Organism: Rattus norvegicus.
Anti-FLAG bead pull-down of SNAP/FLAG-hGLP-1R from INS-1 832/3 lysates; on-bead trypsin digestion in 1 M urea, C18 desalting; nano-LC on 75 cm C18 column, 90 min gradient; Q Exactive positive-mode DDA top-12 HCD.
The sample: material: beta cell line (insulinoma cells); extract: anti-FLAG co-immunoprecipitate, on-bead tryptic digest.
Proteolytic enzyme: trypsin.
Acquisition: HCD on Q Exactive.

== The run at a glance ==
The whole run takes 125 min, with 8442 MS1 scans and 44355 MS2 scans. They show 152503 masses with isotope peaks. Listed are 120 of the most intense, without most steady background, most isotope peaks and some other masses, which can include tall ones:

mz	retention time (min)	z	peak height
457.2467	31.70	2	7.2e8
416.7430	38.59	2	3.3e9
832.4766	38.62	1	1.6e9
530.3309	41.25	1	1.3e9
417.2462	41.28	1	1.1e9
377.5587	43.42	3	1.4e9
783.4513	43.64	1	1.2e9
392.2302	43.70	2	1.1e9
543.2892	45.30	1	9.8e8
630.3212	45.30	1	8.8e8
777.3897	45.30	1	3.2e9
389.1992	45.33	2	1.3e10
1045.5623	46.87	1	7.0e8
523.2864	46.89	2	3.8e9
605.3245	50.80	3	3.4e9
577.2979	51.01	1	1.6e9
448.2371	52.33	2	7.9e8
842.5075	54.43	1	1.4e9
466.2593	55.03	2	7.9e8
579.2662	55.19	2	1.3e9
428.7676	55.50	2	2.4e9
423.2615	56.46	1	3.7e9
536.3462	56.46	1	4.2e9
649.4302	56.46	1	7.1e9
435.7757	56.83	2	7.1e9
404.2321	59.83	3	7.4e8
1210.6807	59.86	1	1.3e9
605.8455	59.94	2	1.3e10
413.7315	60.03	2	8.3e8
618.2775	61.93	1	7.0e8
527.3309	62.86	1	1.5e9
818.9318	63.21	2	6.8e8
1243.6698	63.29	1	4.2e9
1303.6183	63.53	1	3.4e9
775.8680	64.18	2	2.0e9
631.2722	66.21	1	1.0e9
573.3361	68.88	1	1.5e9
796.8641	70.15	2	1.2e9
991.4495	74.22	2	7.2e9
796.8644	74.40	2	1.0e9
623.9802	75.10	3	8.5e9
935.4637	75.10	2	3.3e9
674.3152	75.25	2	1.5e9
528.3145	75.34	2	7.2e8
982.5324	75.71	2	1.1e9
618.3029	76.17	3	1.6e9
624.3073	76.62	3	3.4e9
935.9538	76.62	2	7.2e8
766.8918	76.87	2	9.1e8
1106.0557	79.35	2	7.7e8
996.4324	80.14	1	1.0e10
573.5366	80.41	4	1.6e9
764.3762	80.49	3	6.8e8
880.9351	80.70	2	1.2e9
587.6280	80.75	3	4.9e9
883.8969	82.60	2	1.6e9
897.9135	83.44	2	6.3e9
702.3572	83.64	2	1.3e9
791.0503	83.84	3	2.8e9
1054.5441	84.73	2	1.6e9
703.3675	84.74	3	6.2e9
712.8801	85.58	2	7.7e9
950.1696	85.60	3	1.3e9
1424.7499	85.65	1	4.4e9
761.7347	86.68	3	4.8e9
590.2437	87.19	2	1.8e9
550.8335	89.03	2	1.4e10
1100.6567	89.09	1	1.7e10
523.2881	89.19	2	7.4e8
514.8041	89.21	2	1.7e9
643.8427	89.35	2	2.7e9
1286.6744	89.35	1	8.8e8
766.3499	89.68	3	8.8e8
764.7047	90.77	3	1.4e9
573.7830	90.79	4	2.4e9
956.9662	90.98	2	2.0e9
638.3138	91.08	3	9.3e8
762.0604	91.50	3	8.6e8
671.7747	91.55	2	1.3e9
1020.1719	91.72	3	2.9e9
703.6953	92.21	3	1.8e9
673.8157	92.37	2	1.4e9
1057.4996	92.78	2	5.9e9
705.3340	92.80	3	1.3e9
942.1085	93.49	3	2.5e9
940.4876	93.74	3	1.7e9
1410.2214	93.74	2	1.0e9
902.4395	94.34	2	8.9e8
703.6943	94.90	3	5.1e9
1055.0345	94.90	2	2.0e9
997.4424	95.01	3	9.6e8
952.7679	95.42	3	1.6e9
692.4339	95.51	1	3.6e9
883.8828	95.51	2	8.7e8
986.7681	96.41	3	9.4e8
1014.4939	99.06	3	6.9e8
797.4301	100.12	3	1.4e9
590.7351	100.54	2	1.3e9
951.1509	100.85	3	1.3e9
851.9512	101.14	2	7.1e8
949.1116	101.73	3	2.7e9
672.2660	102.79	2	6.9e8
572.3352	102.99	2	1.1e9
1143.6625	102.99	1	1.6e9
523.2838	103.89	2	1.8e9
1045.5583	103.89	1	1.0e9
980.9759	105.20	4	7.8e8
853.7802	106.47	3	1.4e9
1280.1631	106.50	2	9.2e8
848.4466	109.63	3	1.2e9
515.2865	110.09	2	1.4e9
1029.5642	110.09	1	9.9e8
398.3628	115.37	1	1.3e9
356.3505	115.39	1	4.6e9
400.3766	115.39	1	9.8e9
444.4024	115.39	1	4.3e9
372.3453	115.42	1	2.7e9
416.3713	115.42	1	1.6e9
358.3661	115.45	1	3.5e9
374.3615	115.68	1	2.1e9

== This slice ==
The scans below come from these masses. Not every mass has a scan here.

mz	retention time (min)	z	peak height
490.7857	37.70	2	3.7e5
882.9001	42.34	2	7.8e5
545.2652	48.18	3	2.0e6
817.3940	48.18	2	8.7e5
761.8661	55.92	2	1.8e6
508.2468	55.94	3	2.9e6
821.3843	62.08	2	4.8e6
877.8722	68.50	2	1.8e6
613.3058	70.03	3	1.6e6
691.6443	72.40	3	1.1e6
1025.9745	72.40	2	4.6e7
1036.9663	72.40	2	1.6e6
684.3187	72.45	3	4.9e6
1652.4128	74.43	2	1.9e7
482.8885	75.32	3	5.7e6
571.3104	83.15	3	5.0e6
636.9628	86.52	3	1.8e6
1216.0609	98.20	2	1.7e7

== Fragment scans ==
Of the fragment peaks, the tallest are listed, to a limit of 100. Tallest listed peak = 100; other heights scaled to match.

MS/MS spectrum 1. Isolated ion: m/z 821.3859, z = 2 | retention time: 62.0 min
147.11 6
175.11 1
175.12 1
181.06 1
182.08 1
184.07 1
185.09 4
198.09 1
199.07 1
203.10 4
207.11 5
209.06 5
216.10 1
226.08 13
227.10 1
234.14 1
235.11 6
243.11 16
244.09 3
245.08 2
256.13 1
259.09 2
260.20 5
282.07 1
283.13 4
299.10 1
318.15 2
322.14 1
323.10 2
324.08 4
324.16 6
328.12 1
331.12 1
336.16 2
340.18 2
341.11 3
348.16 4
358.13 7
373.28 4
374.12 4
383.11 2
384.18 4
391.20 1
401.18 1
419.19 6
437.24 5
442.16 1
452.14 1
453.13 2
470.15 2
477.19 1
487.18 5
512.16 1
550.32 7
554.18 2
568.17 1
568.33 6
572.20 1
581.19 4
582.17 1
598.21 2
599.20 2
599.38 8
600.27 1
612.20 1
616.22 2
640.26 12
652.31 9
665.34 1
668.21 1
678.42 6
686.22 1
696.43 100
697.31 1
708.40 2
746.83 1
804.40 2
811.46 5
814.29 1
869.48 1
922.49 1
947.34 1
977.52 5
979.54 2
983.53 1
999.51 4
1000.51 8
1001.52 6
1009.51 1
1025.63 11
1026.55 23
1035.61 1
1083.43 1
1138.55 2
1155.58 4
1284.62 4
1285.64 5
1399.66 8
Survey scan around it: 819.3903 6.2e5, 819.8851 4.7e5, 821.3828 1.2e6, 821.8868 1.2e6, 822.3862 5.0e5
Best match: NQDEESQDPPELLK
Certainty: 99%
Fragment matches: 696.43: y6; 1026.55: y9; 243.11: b2; 226.08: b2-17; 1399.66: y12; 599.38: y5; 550.32: internal PPELL; 358.13: b3; 324.16: internal PPE; 147.11: y1; 678.42: y6-18; 437.24: internal PPEL; 811.46: y7; 487.18: b4; 1285.64: y11 iso1; 260.20: y2; 1284.62: y11; 373.28: y3; 1155.58: y10; 374.12: internal DEE; 244.09: internal QD; 341.11: b3-17; 616.22: b5; 259.09: internal EE; 340.18: internal PEL; 245.08: internal DE; 1138.55: y10-17; 470.15: b4-17; 598.21: b5-18; 922.49: y8-17; 216.10: internal SQ; 227.10: internal PE; 814.29: b7-17; 198.09: internal SQ-18; 686.22: b6-17; 331.12: internal SQD

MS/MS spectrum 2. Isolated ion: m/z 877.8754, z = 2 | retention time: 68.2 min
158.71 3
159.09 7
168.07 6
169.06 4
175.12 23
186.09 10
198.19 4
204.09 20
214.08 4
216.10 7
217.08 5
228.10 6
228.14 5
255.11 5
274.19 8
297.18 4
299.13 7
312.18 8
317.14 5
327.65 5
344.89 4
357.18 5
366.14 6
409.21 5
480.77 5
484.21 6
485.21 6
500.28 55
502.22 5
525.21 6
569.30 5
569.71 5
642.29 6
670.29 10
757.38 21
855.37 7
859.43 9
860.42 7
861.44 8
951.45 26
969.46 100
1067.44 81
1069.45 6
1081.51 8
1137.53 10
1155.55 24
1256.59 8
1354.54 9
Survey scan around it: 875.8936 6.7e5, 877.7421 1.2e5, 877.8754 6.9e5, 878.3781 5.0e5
Best match: GQSQTWPDTSS[Phospho]PEVR
Certainty: 95%
Fragment matches: 969.46: y9-98; 1067.44: y9; 500.28: y4; 1155.55: y10-98; 175.12: y1; 757.38: y7-98; 186.09: b2; 670.29: b6-18; 1354.54: y11; 274.19: y2; 1256.59: y11-98; 299.13: internal SQT-18; 855.37: y7; 216.10: internal QS; 159.09: W immonium; 484.21: b5-18; 525.21: y9-18^2+; 317.14: internal SQT; 255.11: b3-18; 569.30: y5-98; 502.22: b5; 217.08: internal DT; 169.06: b2-17

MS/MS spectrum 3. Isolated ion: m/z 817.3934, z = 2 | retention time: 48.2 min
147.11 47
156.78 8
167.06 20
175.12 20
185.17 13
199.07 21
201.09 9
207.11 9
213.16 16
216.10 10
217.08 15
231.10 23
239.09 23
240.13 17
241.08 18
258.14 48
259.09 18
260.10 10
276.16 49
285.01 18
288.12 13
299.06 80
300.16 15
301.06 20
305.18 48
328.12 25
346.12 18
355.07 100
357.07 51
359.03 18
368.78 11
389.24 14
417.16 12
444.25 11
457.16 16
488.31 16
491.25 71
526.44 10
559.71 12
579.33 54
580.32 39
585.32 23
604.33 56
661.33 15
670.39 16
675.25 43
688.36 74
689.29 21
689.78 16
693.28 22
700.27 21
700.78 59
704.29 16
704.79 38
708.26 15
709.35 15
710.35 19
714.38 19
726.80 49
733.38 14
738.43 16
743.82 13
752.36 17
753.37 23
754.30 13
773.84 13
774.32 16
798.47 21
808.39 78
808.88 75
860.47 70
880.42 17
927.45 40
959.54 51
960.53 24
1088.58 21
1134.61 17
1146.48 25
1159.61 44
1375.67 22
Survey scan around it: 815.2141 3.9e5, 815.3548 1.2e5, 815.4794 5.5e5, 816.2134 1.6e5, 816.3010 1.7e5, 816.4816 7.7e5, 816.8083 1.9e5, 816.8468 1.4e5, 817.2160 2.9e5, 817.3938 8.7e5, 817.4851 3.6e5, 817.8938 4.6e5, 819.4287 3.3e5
Best match: EESEAEVKEDVIEK
Certainty: 99%
Fragment matches: 808.39: prec-18^2+; 808.88: prec-17^2+; 688.36: y12^2+; 860.47: y7; 959.54: y8; 276.16: y2; 258.14: y2-18; 147.11: y1; 1159.61: y10; 675.25: b6; 580.32: y10^2+; 328.12: b3-18; 1146.48: b10; 231.10: a2; 585.32: y5-18; 1088.58: y9; 259.09: b2; 346.12: b3; 241.08: b2-18; 774.32: b7; 457.16: b4-18; 488.31: y4; 300.16: internal AEV; 389.24: y3; 288.12: internal SEA; 417.16: internal ESEA

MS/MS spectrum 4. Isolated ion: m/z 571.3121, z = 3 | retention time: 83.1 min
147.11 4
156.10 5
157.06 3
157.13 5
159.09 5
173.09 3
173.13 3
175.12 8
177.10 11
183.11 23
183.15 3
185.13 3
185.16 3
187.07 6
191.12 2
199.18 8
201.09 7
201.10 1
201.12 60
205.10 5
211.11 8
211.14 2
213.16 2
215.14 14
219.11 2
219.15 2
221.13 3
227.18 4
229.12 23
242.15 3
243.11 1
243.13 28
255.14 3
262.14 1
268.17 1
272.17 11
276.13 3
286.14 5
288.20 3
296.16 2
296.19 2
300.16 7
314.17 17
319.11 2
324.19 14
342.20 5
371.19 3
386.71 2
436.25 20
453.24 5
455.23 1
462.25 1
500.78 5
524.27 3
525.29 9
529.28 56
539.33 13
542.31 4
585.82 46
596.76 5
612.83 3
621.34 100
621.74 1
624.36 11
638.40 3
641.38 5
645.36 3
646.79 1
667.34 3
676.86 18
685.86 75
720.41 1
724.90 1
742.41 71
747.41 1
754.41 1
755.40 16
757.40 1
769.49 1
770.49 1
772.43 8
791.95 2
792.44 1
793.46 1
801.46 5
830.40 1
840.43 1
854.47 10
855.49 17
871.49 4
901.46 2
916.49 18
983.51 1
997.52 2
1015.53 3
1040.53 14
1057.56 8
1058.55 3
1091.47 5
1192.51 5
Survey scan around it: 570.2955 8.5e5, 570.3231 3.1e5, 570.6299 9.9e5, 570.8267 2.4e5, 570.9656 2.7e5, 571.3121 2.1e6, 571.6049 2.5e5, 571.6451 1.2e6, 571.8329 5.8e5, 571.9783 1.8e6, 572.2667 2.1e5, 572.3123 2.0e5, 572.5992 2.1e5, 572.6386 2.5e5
Best match: EVLEALGEVMVNRPR
Certainty: 99%
Fragment matches: 621.34: y11^2+; 685.86: y12^2+; 742.41: y13^2+; 201.12: a2; 529.28: y9^2+; 585.82: y10^2+; 243.13: internal LE; 229.12: b2; 436.25: y7^2+; 676.86: y12-18^2+; 314.17: internal LEA; 755.40: y6-17; 215.14: internal LE-28; 1040.53: y9-17; 324.19: b3-18; 272.17: y2; 624.36: y5-17; 854.47: y7-17; 525.29: y4-17; 175.12: y1; 772.43: y6; 1057.56: y9; 211.11: b2-18; 300.16: internal LGE; 201.09: internal EA; 187.07: internal GE; 453.24: b4-18; 342.20: b3; 157.13: internal AL-28; 641.38: y5; 286.14: internal GEV; 500.78: y8^2+; 871.49: y7; 542.31: y4; 524.27: b5-18; 185.16: internal VL-28; 185.13: internal AL; 371.19: internal EALG; 242.15: internal ALG; 255.14: y2-17; 173.09: internal EA-28; 612.83: y11-17^2+; 296.16: internal LEA-18; 386.71: y6^2+; 213.16: internal VL; 983.51: y8-17
Looks chimeric with: GFAFVTFDDHDTVDK, charge 3, m/z 571.93; its peaks: 147.11: y1; 205.10: b2; 262.14: y2; 276.13: b3; 462.25: y4; 1091.47: y9; 1192.51: y10

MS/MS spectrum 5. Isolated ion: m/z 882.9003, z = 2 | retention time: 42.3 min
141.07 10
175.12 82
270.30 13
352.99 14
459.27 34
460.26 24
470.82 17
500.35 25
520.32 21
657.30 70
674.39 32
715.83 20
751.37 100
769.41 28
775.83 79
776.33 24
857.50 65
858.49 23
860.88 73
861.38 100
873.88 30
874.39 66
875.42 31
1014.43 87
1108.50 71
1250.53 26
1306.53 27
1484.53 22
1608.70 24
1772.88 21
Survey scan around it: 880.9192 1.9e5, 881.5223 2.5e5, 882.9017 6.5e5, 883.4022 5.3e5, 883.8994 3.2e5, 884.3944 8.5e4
Best match: ITPAHDQNDYEVGQR and a sodium ion in place of a proton (+21.982 Da), position not fixed by the fragments
Certainty: 40%
Runners-up: another sequence or form (prob. 60%)
Fragment matches: 751.37: y6; 1014.43: b9; 175.12: y1; 775.83: y13^2+; 1108.50: y9; 657.30: b6; 874.39: prec-17^2+; 459.27: y4; 1306.53: b11

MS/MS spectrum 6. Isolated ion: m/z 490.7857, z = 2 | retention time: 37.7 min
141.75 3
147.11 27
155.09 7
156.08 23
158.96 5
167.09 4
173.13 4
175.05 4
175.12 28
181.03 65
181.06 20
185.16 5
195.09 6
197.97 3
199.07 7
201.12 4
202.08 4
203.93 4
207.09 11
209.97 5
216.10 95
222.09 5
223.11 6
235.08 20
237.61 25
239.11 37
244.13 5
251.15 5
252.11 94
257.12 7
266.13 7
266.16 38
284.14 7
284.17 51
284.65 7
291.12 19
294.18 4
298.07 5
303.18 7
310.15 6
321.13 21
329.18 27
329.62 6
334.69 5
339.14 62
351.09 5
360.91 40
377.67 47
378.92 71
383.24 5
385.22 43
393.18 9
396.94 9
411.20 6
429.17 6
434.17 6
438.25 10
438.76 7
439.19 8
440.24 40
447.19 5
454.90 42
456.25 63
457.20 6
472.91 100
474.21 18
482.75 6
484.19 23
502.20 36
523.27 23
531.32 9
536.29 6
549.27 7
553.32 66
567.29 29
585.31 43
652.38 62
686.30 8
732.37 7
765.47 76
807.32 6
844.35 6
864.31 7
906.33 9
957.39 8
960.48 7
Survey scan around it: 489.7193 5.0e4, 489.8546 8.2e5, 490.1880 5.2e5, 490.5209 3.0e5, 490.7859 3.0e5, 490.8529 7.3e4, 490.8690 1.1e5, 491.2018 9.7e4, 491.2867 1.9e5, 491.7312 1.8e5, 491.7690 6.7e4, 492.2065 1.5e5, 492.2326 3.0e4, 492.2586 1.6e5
Best match: SQLVIHQR
Certainty: 99%
Fragment matches: 216.10: b2; 765.47: y6; 553.32: y4; 652.38: y5; 440.24: y3; 175.12: y1; 329.18: b3; 199.07: b2-17; 303.18: y2; 438.76: y7-17^2+; 536.29: y4-17; 383.24: y6^2+

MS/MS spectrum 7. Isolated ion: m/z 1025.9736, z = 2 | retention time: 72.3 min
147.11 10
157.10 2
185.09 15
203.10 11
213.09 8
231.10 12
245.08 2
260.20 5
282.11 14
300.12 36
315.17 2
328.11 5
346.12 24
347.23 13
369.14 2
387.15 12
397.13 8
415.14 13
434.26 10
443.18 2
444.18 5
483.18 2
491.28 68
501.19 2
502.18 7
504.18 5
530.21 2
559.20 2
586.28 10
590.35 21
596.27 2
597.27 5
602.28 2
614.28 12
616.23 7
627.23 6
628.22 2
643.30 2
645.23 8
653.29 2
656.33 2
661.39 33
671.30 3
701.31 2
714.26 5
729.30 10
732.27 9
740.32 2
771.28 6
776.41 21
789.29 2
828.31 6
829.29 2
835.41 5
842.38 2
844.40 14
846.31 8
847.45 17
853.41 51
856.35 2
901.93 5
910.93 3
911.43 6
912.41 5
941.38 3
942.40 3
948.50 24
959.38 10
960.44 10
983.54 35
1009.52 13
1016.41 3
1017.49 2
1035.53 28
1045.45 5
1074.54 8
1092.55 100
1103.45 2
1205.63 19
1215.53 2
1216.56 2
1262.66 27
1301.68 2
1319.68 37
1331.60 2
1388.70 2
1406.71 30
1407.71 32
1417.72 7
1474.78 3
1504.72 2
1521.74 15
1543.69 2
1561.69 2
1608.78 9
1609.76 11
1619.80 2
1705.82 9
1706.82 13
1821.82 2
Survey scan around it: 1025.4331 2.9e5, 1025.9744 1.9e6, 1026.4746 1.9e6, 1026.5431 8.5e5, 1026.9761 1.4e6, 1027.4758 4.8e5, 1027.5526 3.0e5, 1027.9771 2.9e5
Best match: TEDPSDSGGLGSTADAVGSSLK
Certainty: 99%
Fragment matches: 1092.55: y12; 491.28: y5; 853.41: y19^2+; 1319.68: y15; 300.12: internal DPS; 661.39: y7; 1407.71: y16 iso1; 1406.71: y16; 1035.53: y11; 1262.66: y14; 346.12: b3; 948.50: y10; 590.35: y6; 776.41: y8; 1205.63: y13; 847.45: y9; 185.09: internal PS; 1521.74: y17; 844.40: y19-18^2+; 282.11: internal DPS-18; 415.14: internal DPSD; 347.23: y3; 1706.82: y19 iso1; 387.15: internal PSDS; 231.10: b2; 203.10: a2; 434.26: y4; 147.11: y1; 732.27: b7; 1705.82: y19; 213.09: b2-18; 645.23: b6; 1074.54: y12-18; 846.31: b9; 828.31: b9-18; 627.23: b6-18; 771.28: b8-18; 328.11: b3-18; 714.26: b7-18; 901.93: y20-18^2+; 444.18: internal PSDSG; 260.20: y2; 941.38: b10-18; 910.93: y20^2+; 1016.41: b11; 1103.45: b12; 789.29: b8; 1301.68: y15-18; 501.19: internal PSDSGG; 245.08: internal ED; 1388.70: y16-18; 157.10: internal VG; 315.17: internal SGGL; 530.21: b5; 443.18: b4; 1504.72: y17-17

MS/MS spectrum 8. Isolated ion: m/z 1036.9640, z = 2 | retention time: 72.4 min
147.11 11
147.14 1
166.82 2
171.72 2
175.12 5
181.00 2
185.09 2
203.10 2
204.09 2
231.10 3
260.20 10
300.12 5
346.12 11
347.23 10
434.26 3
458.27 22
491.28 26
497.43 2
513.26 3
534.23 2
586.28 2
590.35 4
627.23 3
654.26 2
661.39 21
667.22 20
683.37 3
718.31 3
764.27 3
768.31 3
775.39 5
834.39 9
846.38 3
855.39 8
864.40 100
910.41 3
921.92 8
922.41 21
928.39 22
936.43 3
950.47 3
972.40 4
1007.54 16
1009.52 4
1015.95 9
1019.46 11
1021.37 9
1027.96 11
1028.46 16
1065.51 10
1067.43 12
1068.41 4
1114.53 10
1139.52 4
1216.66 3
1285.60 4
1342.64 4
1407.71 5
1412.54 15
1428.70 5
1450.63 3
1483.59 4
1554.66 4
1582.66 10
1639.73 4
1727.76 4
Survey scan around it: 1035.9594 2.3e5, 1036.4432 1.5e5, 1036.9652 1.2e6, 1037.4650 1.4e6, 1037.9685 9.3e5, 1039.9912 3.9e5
Relative to scan 7, the neutral mass is about 21.98 Da heavier. The peaks in common include that scan's b3, y1, y2, y3, y4, y5, y6 and y7. Moved by the same mass, divided by the ion's charge: scan 7's y12 to 1114.53, y16 to 1428.70, y19^2+ to 864.40, y20^2+ to 921.92.
Best match: TEDPSDSGGLGSTADAVGSSLK with a sodium ion in place of a proton (+21.982 Da) (unlocalised)
Certainty: 90%
Fragment matches: 864.40: y19^2+; 491.28: y5; 661.39: y7; 1028.46: prec-17^2+; 1412.54: b15; 346.12: b3; 147.11: y1; 1027.96: prec-18^2+; 1114.53: y12; 260.20: y2; 1582.66: b17; 347.23: y3; 921.92: y20^2+; 855.39: y19-18^2+; 300.12: internal DPS; 1428.70: y16; 590.35: y6; 1483.59: b16; 434.26: y4; 231.10: b2; 627.23: b6-18; 185.09: internal PS; 203.10: a2

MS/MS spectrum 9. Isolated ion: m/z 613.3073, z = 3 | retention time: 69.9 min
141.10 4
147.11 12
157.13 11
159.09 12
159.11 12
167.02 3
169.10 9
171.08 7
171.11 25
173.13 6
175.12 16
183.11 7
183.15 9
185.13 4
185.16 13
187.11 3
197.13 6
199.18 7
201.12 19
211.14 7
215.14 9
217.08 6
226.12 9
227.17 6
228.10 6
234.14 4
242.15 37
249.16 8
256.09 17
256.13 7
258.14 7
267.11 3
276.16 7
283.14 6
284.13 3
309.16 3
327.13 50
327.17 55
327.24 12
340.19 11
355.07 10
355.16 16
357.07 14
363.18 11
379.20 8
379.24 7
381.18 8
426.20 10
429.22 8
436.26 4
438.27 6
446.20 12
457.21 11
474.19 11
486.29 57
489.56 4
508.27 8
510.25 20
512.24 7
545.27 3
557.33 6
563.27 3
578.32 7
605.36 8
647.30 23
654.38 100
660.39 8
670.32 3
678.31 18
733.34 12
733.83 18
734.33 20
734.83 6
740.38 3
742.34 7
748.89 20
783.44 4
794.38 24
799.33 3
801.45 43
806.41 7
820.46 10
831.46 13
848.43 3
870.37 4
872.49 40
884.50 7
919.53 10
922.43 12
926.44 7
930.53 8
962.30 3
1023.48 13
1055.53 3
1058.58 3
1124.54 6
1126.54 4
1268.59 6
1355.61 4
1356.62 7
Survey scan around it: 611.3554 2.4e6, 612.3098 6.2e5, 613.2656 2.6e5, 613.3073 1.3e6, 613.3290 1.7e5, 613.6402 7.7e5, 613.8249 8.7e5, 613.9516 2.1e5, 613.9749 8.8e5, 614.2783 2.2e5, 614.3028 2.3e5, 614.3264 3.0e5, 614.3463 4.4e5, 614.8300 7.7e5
Best match: LGAIQSGSTTQFHFGMR
Certainty: 99%
Fragment matches: 242.15: b3; 171.11: b2; 794.38: y6; 647.30: y5; 510.25: y4; 734.33: y13-17^2+ iso1; 678.31: y12^2+; 733.83: y13-17^2+; 175.12: y1; 1023.48: y8; 922.43: y7; 363.18: y3; 512.24: y8^2+; 742.34: y13^2+; 1268.59: y11; 1355.61: y12

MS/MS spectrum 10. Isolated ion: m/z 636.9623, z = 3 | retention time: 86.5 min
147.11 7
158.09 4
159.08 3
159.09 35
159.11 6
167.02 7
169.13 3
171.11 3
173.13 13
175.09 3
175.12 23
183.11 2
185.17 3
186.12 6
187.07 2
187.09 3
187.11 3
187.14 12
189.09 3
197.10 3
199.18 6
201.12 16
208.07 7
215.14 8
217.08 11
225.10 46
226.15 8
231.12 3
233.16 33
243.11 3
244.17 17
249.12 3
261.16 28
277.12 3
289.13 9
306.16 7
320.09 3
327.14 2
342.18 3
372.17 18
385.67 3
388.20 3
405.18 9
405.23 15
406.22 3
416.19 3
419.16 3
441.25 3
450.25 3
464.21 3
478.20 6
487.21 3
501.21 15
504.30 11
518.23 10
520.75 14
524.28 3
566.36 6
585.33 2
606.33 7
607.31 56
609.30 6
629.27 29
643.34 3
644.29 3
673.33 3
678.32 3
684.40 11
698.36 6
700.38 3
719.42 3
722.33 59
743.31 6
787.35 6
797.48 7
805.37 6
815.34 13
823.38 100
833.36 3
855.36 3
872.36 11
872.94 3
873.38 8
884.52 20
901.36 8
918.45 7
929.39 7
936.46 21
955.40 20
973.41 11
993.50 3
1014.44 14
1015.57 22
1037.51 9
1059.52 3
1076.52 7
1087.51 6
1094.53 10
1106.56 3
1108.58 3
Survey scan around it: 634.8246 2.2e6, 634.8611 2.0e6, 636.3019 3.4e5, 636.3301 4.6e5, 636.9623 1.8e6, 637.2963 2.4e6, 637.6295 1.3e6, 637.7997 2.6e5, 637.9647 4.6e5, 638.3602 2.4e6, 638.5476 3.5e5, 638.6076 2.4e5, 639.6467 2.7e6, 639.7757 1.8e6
Best match: SHFEQWGTLTDCVVMR
Certainty: 99%
Fragment matches: 823.38: y7; 722.33: y6; 607.31: y5; 225.10: b2; 159.09: W immonium; 629.27: b5; 175.12: y1; 936.46: y8; 955.40: b8-18; 372.17: b3; 501.21: b4; 405.23: y3; 815.34: b6; 187.14: internal TL-28; 973.41: b8; 504.30: y4; 872.36: b7; 217.08: internal TD; 1094.53: y10; 405.18: internal FEQ; 1037.51: y9; 289.13: y2-17; 215.14: internal TL; 918.45: y8-18; 1076.52: y10-18; 306.16: y2; 805.37: y7-18; 787.35: a6; 478.20: b8-18^2+; 158.09: y1-17; 419.16: internal TDCV; 320.09: internal TDC; 189.09: internal TD-28; 197.10: a2; 487.21: b8^2+; 388.20: y3-17; 159.08: internal GT; 231.12: internal VM; 249.12: internal FE-28; 277.12: internal FE

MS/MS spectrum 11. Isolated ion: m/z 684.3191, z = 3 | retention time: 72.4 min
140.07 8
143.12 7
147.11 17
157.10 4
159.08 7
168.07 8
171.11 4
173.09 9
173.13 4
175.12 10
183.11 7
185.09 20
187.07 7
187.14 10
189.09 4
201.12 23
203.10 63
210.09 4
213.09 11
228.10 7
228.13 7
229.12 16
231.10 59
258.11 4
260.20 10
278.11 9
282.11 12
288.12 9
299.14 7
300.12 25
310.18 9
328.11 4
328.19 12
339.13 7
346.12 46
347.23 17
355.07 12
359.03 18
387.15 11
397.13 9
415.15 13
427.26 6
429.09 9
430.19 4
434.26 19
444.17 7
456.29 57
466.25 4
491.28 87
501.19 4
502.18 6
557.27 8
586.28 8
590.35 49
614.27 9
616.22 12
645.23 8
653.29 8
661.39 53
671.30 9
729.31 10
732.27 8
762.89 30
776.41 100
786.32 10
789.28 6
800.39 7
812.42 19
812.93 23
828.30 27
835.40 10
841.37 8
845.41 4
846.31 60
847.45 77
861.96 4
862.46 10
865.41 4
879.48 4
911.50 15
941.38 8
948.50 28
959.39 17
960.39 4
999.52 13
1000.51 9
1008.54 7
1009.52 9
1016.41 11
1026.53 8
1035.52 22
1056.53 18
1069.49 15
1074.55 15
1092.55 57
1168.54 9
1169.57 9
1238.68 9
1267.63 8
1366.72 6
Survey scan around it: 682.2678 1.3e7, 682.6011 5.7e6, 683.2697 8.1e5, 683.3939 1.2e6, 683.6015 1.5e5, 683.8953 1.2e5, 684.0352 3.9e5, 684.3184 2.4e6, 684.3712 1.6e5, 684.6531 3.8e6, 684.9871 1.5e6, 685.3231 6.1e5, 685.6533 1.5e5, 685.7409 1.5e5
The same neutral mass as scan 7, in a different charge state and at about the same time. Recurring here: that scan's y4, y5, y6, y7, y8, y9, y10 and y12.
Best match: TEDPSDSGGLGSTADAVGSSLK
Certainty: 99%
Fragment matches: 776.41: y8; 491.28: y5; 847.45: y9; 203.10: a2; 846.31: b9; 231.10: b2; 1092.55: y12; 661.39: y7; 590.35: y6; 346.12: b3; 948.50: y10; 828.30: b9-18; 300.12: internal DPS; 201.12: internal SL; 185.09: internal PS; 434.26: y4; 959.39: b10; 347.23: y3; 147.11: y1; 1074.55: y12-18; 415.15: internal DPSD; 282.11: internal DPS-18; 213.09: b2-18; 1016.41: b11; 387.15: internal PSDS; 260.20: y2; 288.12: internal TAD; 173.09: internal TA; 645.23: b6; 941.38: b10-18; 732.27: b7; 143.12: internal GL-28; 444.17: internal PSDSG; 187.07: internal AD; 228.13: internal GGL; 183.11: internal SL-18; 159.08: internal AD-28; 789.28: b8; 173.13: internal SL-28; 328.11: b3-18; 171.11: internal GL; 189.09: internal ST; 501.19: internal PSDSGG; 157.10: internal VG; 258.11: internal ADA

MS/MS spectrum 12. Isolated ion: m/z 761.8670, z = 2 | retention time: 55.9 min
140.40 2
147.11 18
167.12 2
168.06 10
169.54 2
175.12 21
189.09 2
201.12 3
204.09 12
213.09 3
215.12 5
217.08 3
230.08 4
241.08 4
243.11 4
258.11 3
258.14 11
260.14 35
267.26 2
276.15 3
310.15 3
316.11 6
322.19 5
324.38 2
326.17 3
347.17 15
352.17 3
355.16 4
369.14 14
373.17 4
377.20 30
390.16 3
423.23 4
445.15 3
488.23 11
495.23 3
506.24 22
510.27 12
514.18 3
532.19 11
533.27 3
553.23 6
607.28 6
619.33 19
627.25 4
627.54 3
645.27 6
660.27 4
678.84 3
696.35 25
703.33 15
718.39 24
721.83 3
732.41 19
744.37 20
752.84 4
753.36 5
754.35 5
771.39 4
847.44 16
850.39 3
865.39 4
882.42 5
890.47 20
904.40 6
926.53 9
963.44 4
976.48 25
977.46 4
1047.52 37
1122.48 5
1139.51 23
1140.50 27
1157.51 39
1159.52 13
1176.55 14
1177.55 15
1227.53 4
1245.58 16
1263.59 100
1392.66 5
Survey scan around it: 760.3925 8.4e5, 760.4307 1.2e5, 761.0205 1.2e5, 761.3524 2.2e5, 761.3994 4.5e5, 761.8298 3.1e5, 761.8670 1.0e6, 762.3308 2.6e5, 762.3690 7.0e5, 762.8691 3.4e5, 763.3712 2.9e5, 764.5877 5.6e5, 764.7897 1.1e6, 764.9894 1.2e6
Best match: MKSEAEDILETEK
Certainty: 99%
Fragment matches: 1263.59: y11; 1047.52: y9; 260.14: b2; 377.20: y3; 976.48: y8; 696.35: y12^2+; 506.24: y4; 619.33: y5; 732.41: y6; 147.11: y1; 847.44: y7; 1245.58: y11-18; 347.17: b3; 1177.55: y10 iso1; 1176.55: y10; 258.14: y2-18; 488.23: y4-18; 316.11: internal AED; 904.40: b8; 753.36: prec-17^2+; 243.11: b2-17; 276.15: y2; 217.08: internal SE; 189.09: internal SE-28

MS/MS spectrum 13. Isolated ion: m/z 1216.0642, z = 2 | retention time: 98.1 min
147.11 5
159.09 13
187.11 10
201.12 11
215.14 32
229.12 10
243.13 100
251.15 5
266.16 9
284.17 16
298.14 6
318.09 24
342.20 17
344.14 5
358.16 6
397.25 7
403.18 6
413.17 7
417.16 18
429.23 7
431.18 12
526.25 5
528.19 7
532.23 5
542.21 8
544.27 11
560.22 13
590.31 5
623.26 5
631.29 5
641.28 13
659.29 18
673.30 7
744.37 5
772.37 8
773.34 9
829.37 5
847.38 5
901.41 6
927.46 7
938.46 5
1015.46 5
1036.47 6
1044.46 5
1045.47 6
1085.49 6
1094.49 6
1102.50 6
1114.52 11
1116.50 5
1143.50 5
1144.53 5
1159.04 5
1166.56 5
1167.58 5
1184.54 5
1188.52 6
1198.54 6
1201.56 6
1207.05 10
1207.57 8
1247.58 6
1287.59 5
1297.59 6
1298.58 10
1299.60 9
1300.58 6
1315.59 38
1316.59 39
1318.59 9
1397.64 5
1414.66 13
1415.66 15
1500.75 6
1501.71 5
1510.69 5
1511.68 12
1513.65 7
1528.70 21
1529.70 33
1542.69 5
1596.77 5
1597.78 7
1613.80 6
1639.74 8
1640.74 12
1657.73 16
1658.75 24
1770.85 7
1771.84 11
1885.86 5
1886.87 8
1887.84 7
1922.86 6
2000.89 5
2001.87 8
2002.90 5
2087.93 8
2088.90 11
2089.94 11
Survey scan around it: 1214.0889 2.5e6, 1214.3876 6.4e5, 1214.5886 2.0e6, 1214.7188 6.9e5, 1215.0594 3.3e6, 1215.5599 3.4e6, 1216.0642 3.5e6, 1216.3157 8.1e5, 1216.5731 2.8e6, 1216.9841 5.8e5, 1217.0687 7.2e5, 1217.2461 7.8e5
Best match: LEVSDDLENVCNWVVDTCLHK
Certainty: 99%
Fragment matches: 243.13: b2; 215.14: a2; 318.09: internal SDD; 417.16: internal VSDD; 659.29: b6; 342.20: b3; 284.17: y2; 159.09: W immonium; 641.28: b6-18; 431.18: internal EVSD; 2089.94: y18; 1114.52: b10; 544.27: b5; 1207.05: prec-18^2+; 266.16: y2-18; 1299.60: y11-18; 772.37: b7; 1207.57: prec-17^2+; 397.25: y3; 1887.84: y16; 429.23: b4; 1300.58: y11-17; 901.41: b8; 358.16: internal DLE; 1045.47: y18^2+; 1036.47: y18-18^2+; 1015.46: b9; 147.11: y1; 344.14: internal DDL; 744.37: a7; 2002.90: y17; 526.25: b5-18; 631.29: a6

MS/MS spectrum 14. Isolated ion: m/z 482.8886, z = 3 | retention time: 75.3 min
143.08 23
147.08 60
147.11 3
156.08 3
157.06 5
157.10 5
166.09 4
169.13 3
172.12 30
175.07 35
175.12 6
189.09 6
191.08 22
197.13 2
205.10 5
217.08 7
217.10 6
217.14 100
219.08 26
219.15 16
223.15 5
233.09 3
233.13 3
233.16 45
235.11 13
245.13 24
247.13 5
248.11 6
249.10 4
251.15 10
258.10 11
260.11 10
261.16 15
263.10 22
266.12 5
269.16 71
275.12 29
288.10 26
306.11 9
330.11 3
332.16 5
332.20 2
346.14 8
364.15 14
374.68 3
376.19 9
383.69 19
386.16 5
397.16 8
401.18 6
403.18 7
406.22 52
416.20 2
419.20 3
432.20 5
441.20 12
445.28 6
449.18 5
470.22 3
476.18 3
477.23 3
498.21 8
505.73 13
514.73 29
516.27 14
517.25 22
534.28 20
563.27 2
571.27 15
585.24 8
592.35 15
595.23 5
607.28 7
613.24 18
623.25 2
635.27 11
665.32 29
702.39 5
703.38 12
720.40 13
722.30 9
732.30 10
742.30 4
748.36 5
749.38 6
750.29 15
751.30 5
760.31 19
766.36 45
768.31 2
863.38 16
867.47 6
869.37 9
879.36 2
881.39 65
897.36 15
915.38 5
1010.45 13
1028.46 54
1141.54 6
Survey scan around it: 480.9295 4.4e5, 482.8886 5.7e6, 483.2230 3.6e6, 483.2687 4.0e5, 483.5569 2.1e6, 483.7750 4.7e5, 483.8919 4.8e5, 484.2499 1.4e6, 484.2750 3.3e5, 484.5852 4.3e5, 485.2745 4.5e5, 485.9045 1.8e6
Best match: SSMLFDTMQHHL
Certainty: 99%
Fragment matches: 217.14: internal ML-28; 269.16: y2; 881.39: y7; 147.08: a2; 1028.46: y8; 406.22: y3; 766.36: y6; 233.16: internal LF-28; 175.07: b2; 275.12: internal HH; 514.73: y8^2+; 665.32: y5; 219.08: internal SM; 288.10: b3-18; 245.13: internal ML; 263.10: internal FD; 191.08: internal SM-28; 517.25: y4-17; 534.28: y4; 383.69: y6^2+; 863.38: y7-18; 261.16: internal LF; 571.27: y9^2+; 364.15: internal FDT; 516.27: y4-18; 1010.45: y8-18; 235.11: internal FD-28; 505.73: y8-18^2+; 441.20: y7^2+; 251.15: y2-18; 260.11: internal MQ; 306.11: b3; 376.19: internal LFD; 397.16: internal MQH; 346.14: internal FDT-18; 498.21: internal TMQH; 403.18: internal QHH; 217.08: internal DT; 401.18: b4-18; 1141.54: y9; 189.09: internal DT-28; 266.12: internal QH; 247.13: internal HH-28; 432.20: y7-18^2+; 748.36: y6-18; 332.16: internal SML; 205.10: internal TM-28; 157.06: b2-18; 419.20: b4; 476.18: internal DTMQ; 477.23: internal LFDT; 374.68: y6-18^2+; 233.09: internal TM

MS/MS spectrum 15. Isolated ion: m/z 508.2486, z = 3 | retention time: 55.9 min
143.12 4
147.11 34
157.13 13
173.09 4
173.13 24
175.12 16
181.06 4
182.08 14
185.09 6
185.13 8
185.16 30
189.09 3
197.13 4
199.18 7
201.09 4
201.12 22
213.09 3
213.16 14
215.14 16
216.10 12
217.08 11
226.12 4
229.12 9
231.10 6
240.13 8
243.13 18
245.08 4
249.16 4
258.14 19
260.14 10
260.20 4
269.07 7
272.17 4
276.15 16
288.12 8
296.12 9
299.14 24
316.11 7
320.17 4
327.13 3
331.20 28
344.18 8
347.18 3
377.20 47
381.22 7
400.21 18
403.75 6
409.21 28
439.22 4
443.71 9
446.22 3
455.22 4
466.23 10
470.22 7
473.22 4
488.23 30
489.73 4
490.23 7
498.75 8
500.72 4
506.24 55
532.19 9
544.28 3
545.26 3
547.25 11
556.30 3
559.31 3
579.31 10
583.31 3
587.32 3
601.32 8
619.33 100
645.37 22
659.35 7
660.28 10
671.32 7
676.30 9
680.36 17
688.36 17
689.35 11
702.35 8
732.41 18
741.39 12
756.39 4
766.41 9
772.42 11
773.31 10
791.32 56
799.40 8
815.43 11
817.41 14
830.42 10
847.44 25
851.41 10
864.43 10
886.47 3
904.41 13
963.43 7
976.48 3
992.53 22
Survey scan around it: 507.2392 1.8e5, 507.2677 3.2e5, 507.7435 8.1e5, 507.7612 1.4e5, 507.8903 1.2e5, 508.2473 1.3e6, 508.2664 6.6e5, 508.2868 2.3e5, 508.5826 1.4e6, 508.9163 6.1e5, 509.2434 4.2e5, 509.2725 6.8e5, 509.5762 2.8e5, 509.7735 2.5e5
Same neutral mass as scan 12, in a different charge state and at about the same time. Shared peaks include scan 12's y1, y2, y3, y4, y5, y6, y7 and y8.
Best match: MKSEAEDILETEK
Certainty: 99%
Fragment matches: 619.33: y5; 791.32: b7; 506.24: y4; 377.20: y3; 147.11: y1; 488.23: y4-18; 847.44: y7; 258.14: y2-18; 732.41: y6; 276.15: y2; 904.41: b8; 547.25: b5; 830.42: y7-17; 773.31: b7-18; 260.14: b2; 676.30: b6; 601.32: y5-18; 344.18: internal LET; 288.12: internal SEA; 316.11: internal AED; 473.22: internal LETE; 347.18: b3; 976.48: y8

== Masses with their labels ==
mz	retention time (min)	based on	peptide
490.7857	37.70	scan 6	SQLVIHQR
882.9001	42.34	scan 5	ITPAHDQNDYEVGQR and a sodium ion in place of a proton (+21.982 Da), position not fixed by the fragments (only a guess)
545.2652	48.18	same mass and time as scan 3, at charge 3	EESEAEVKEDVIEK
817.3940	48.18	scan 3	EESEAEVKEDVIEK
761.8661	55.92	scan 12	MKSEAEDILETEK
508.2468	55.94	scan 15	MKSEAEDILETEK
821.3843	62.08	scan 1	NQDEESQDPPELLK
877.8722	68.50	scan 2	GQSQTWPDTSS[Phospho]PEVR
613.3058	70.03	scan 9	LGAIQSGSTTQFHFGMR
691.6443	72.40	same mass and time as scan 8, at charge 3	TEDPSDSGGLGSTADAVGSSLK with a sodium ion in place of a proton (+21.982 Da); the site is not settled
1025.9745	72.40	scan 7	TEDPSDSGGLGSTADAVGSSLK
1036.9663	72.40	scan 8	TEDPSDSGGLGSTADAVGSSLK, carrying a sodium ion in place of a proton (+21.982 Da) at an undetermined site
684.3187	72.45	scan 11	TEDPSDSGGLGSTADAVGSSLK
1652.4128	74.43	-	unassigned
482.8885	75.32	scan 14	SSMLFDTMQHHL
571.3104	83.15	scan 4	EVLEALGEVMVNRPR
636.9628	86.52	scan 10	SHFEQWGTLTDCVVMR
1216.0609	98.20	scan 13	LEVSDDLENVCNWVVDTCLHK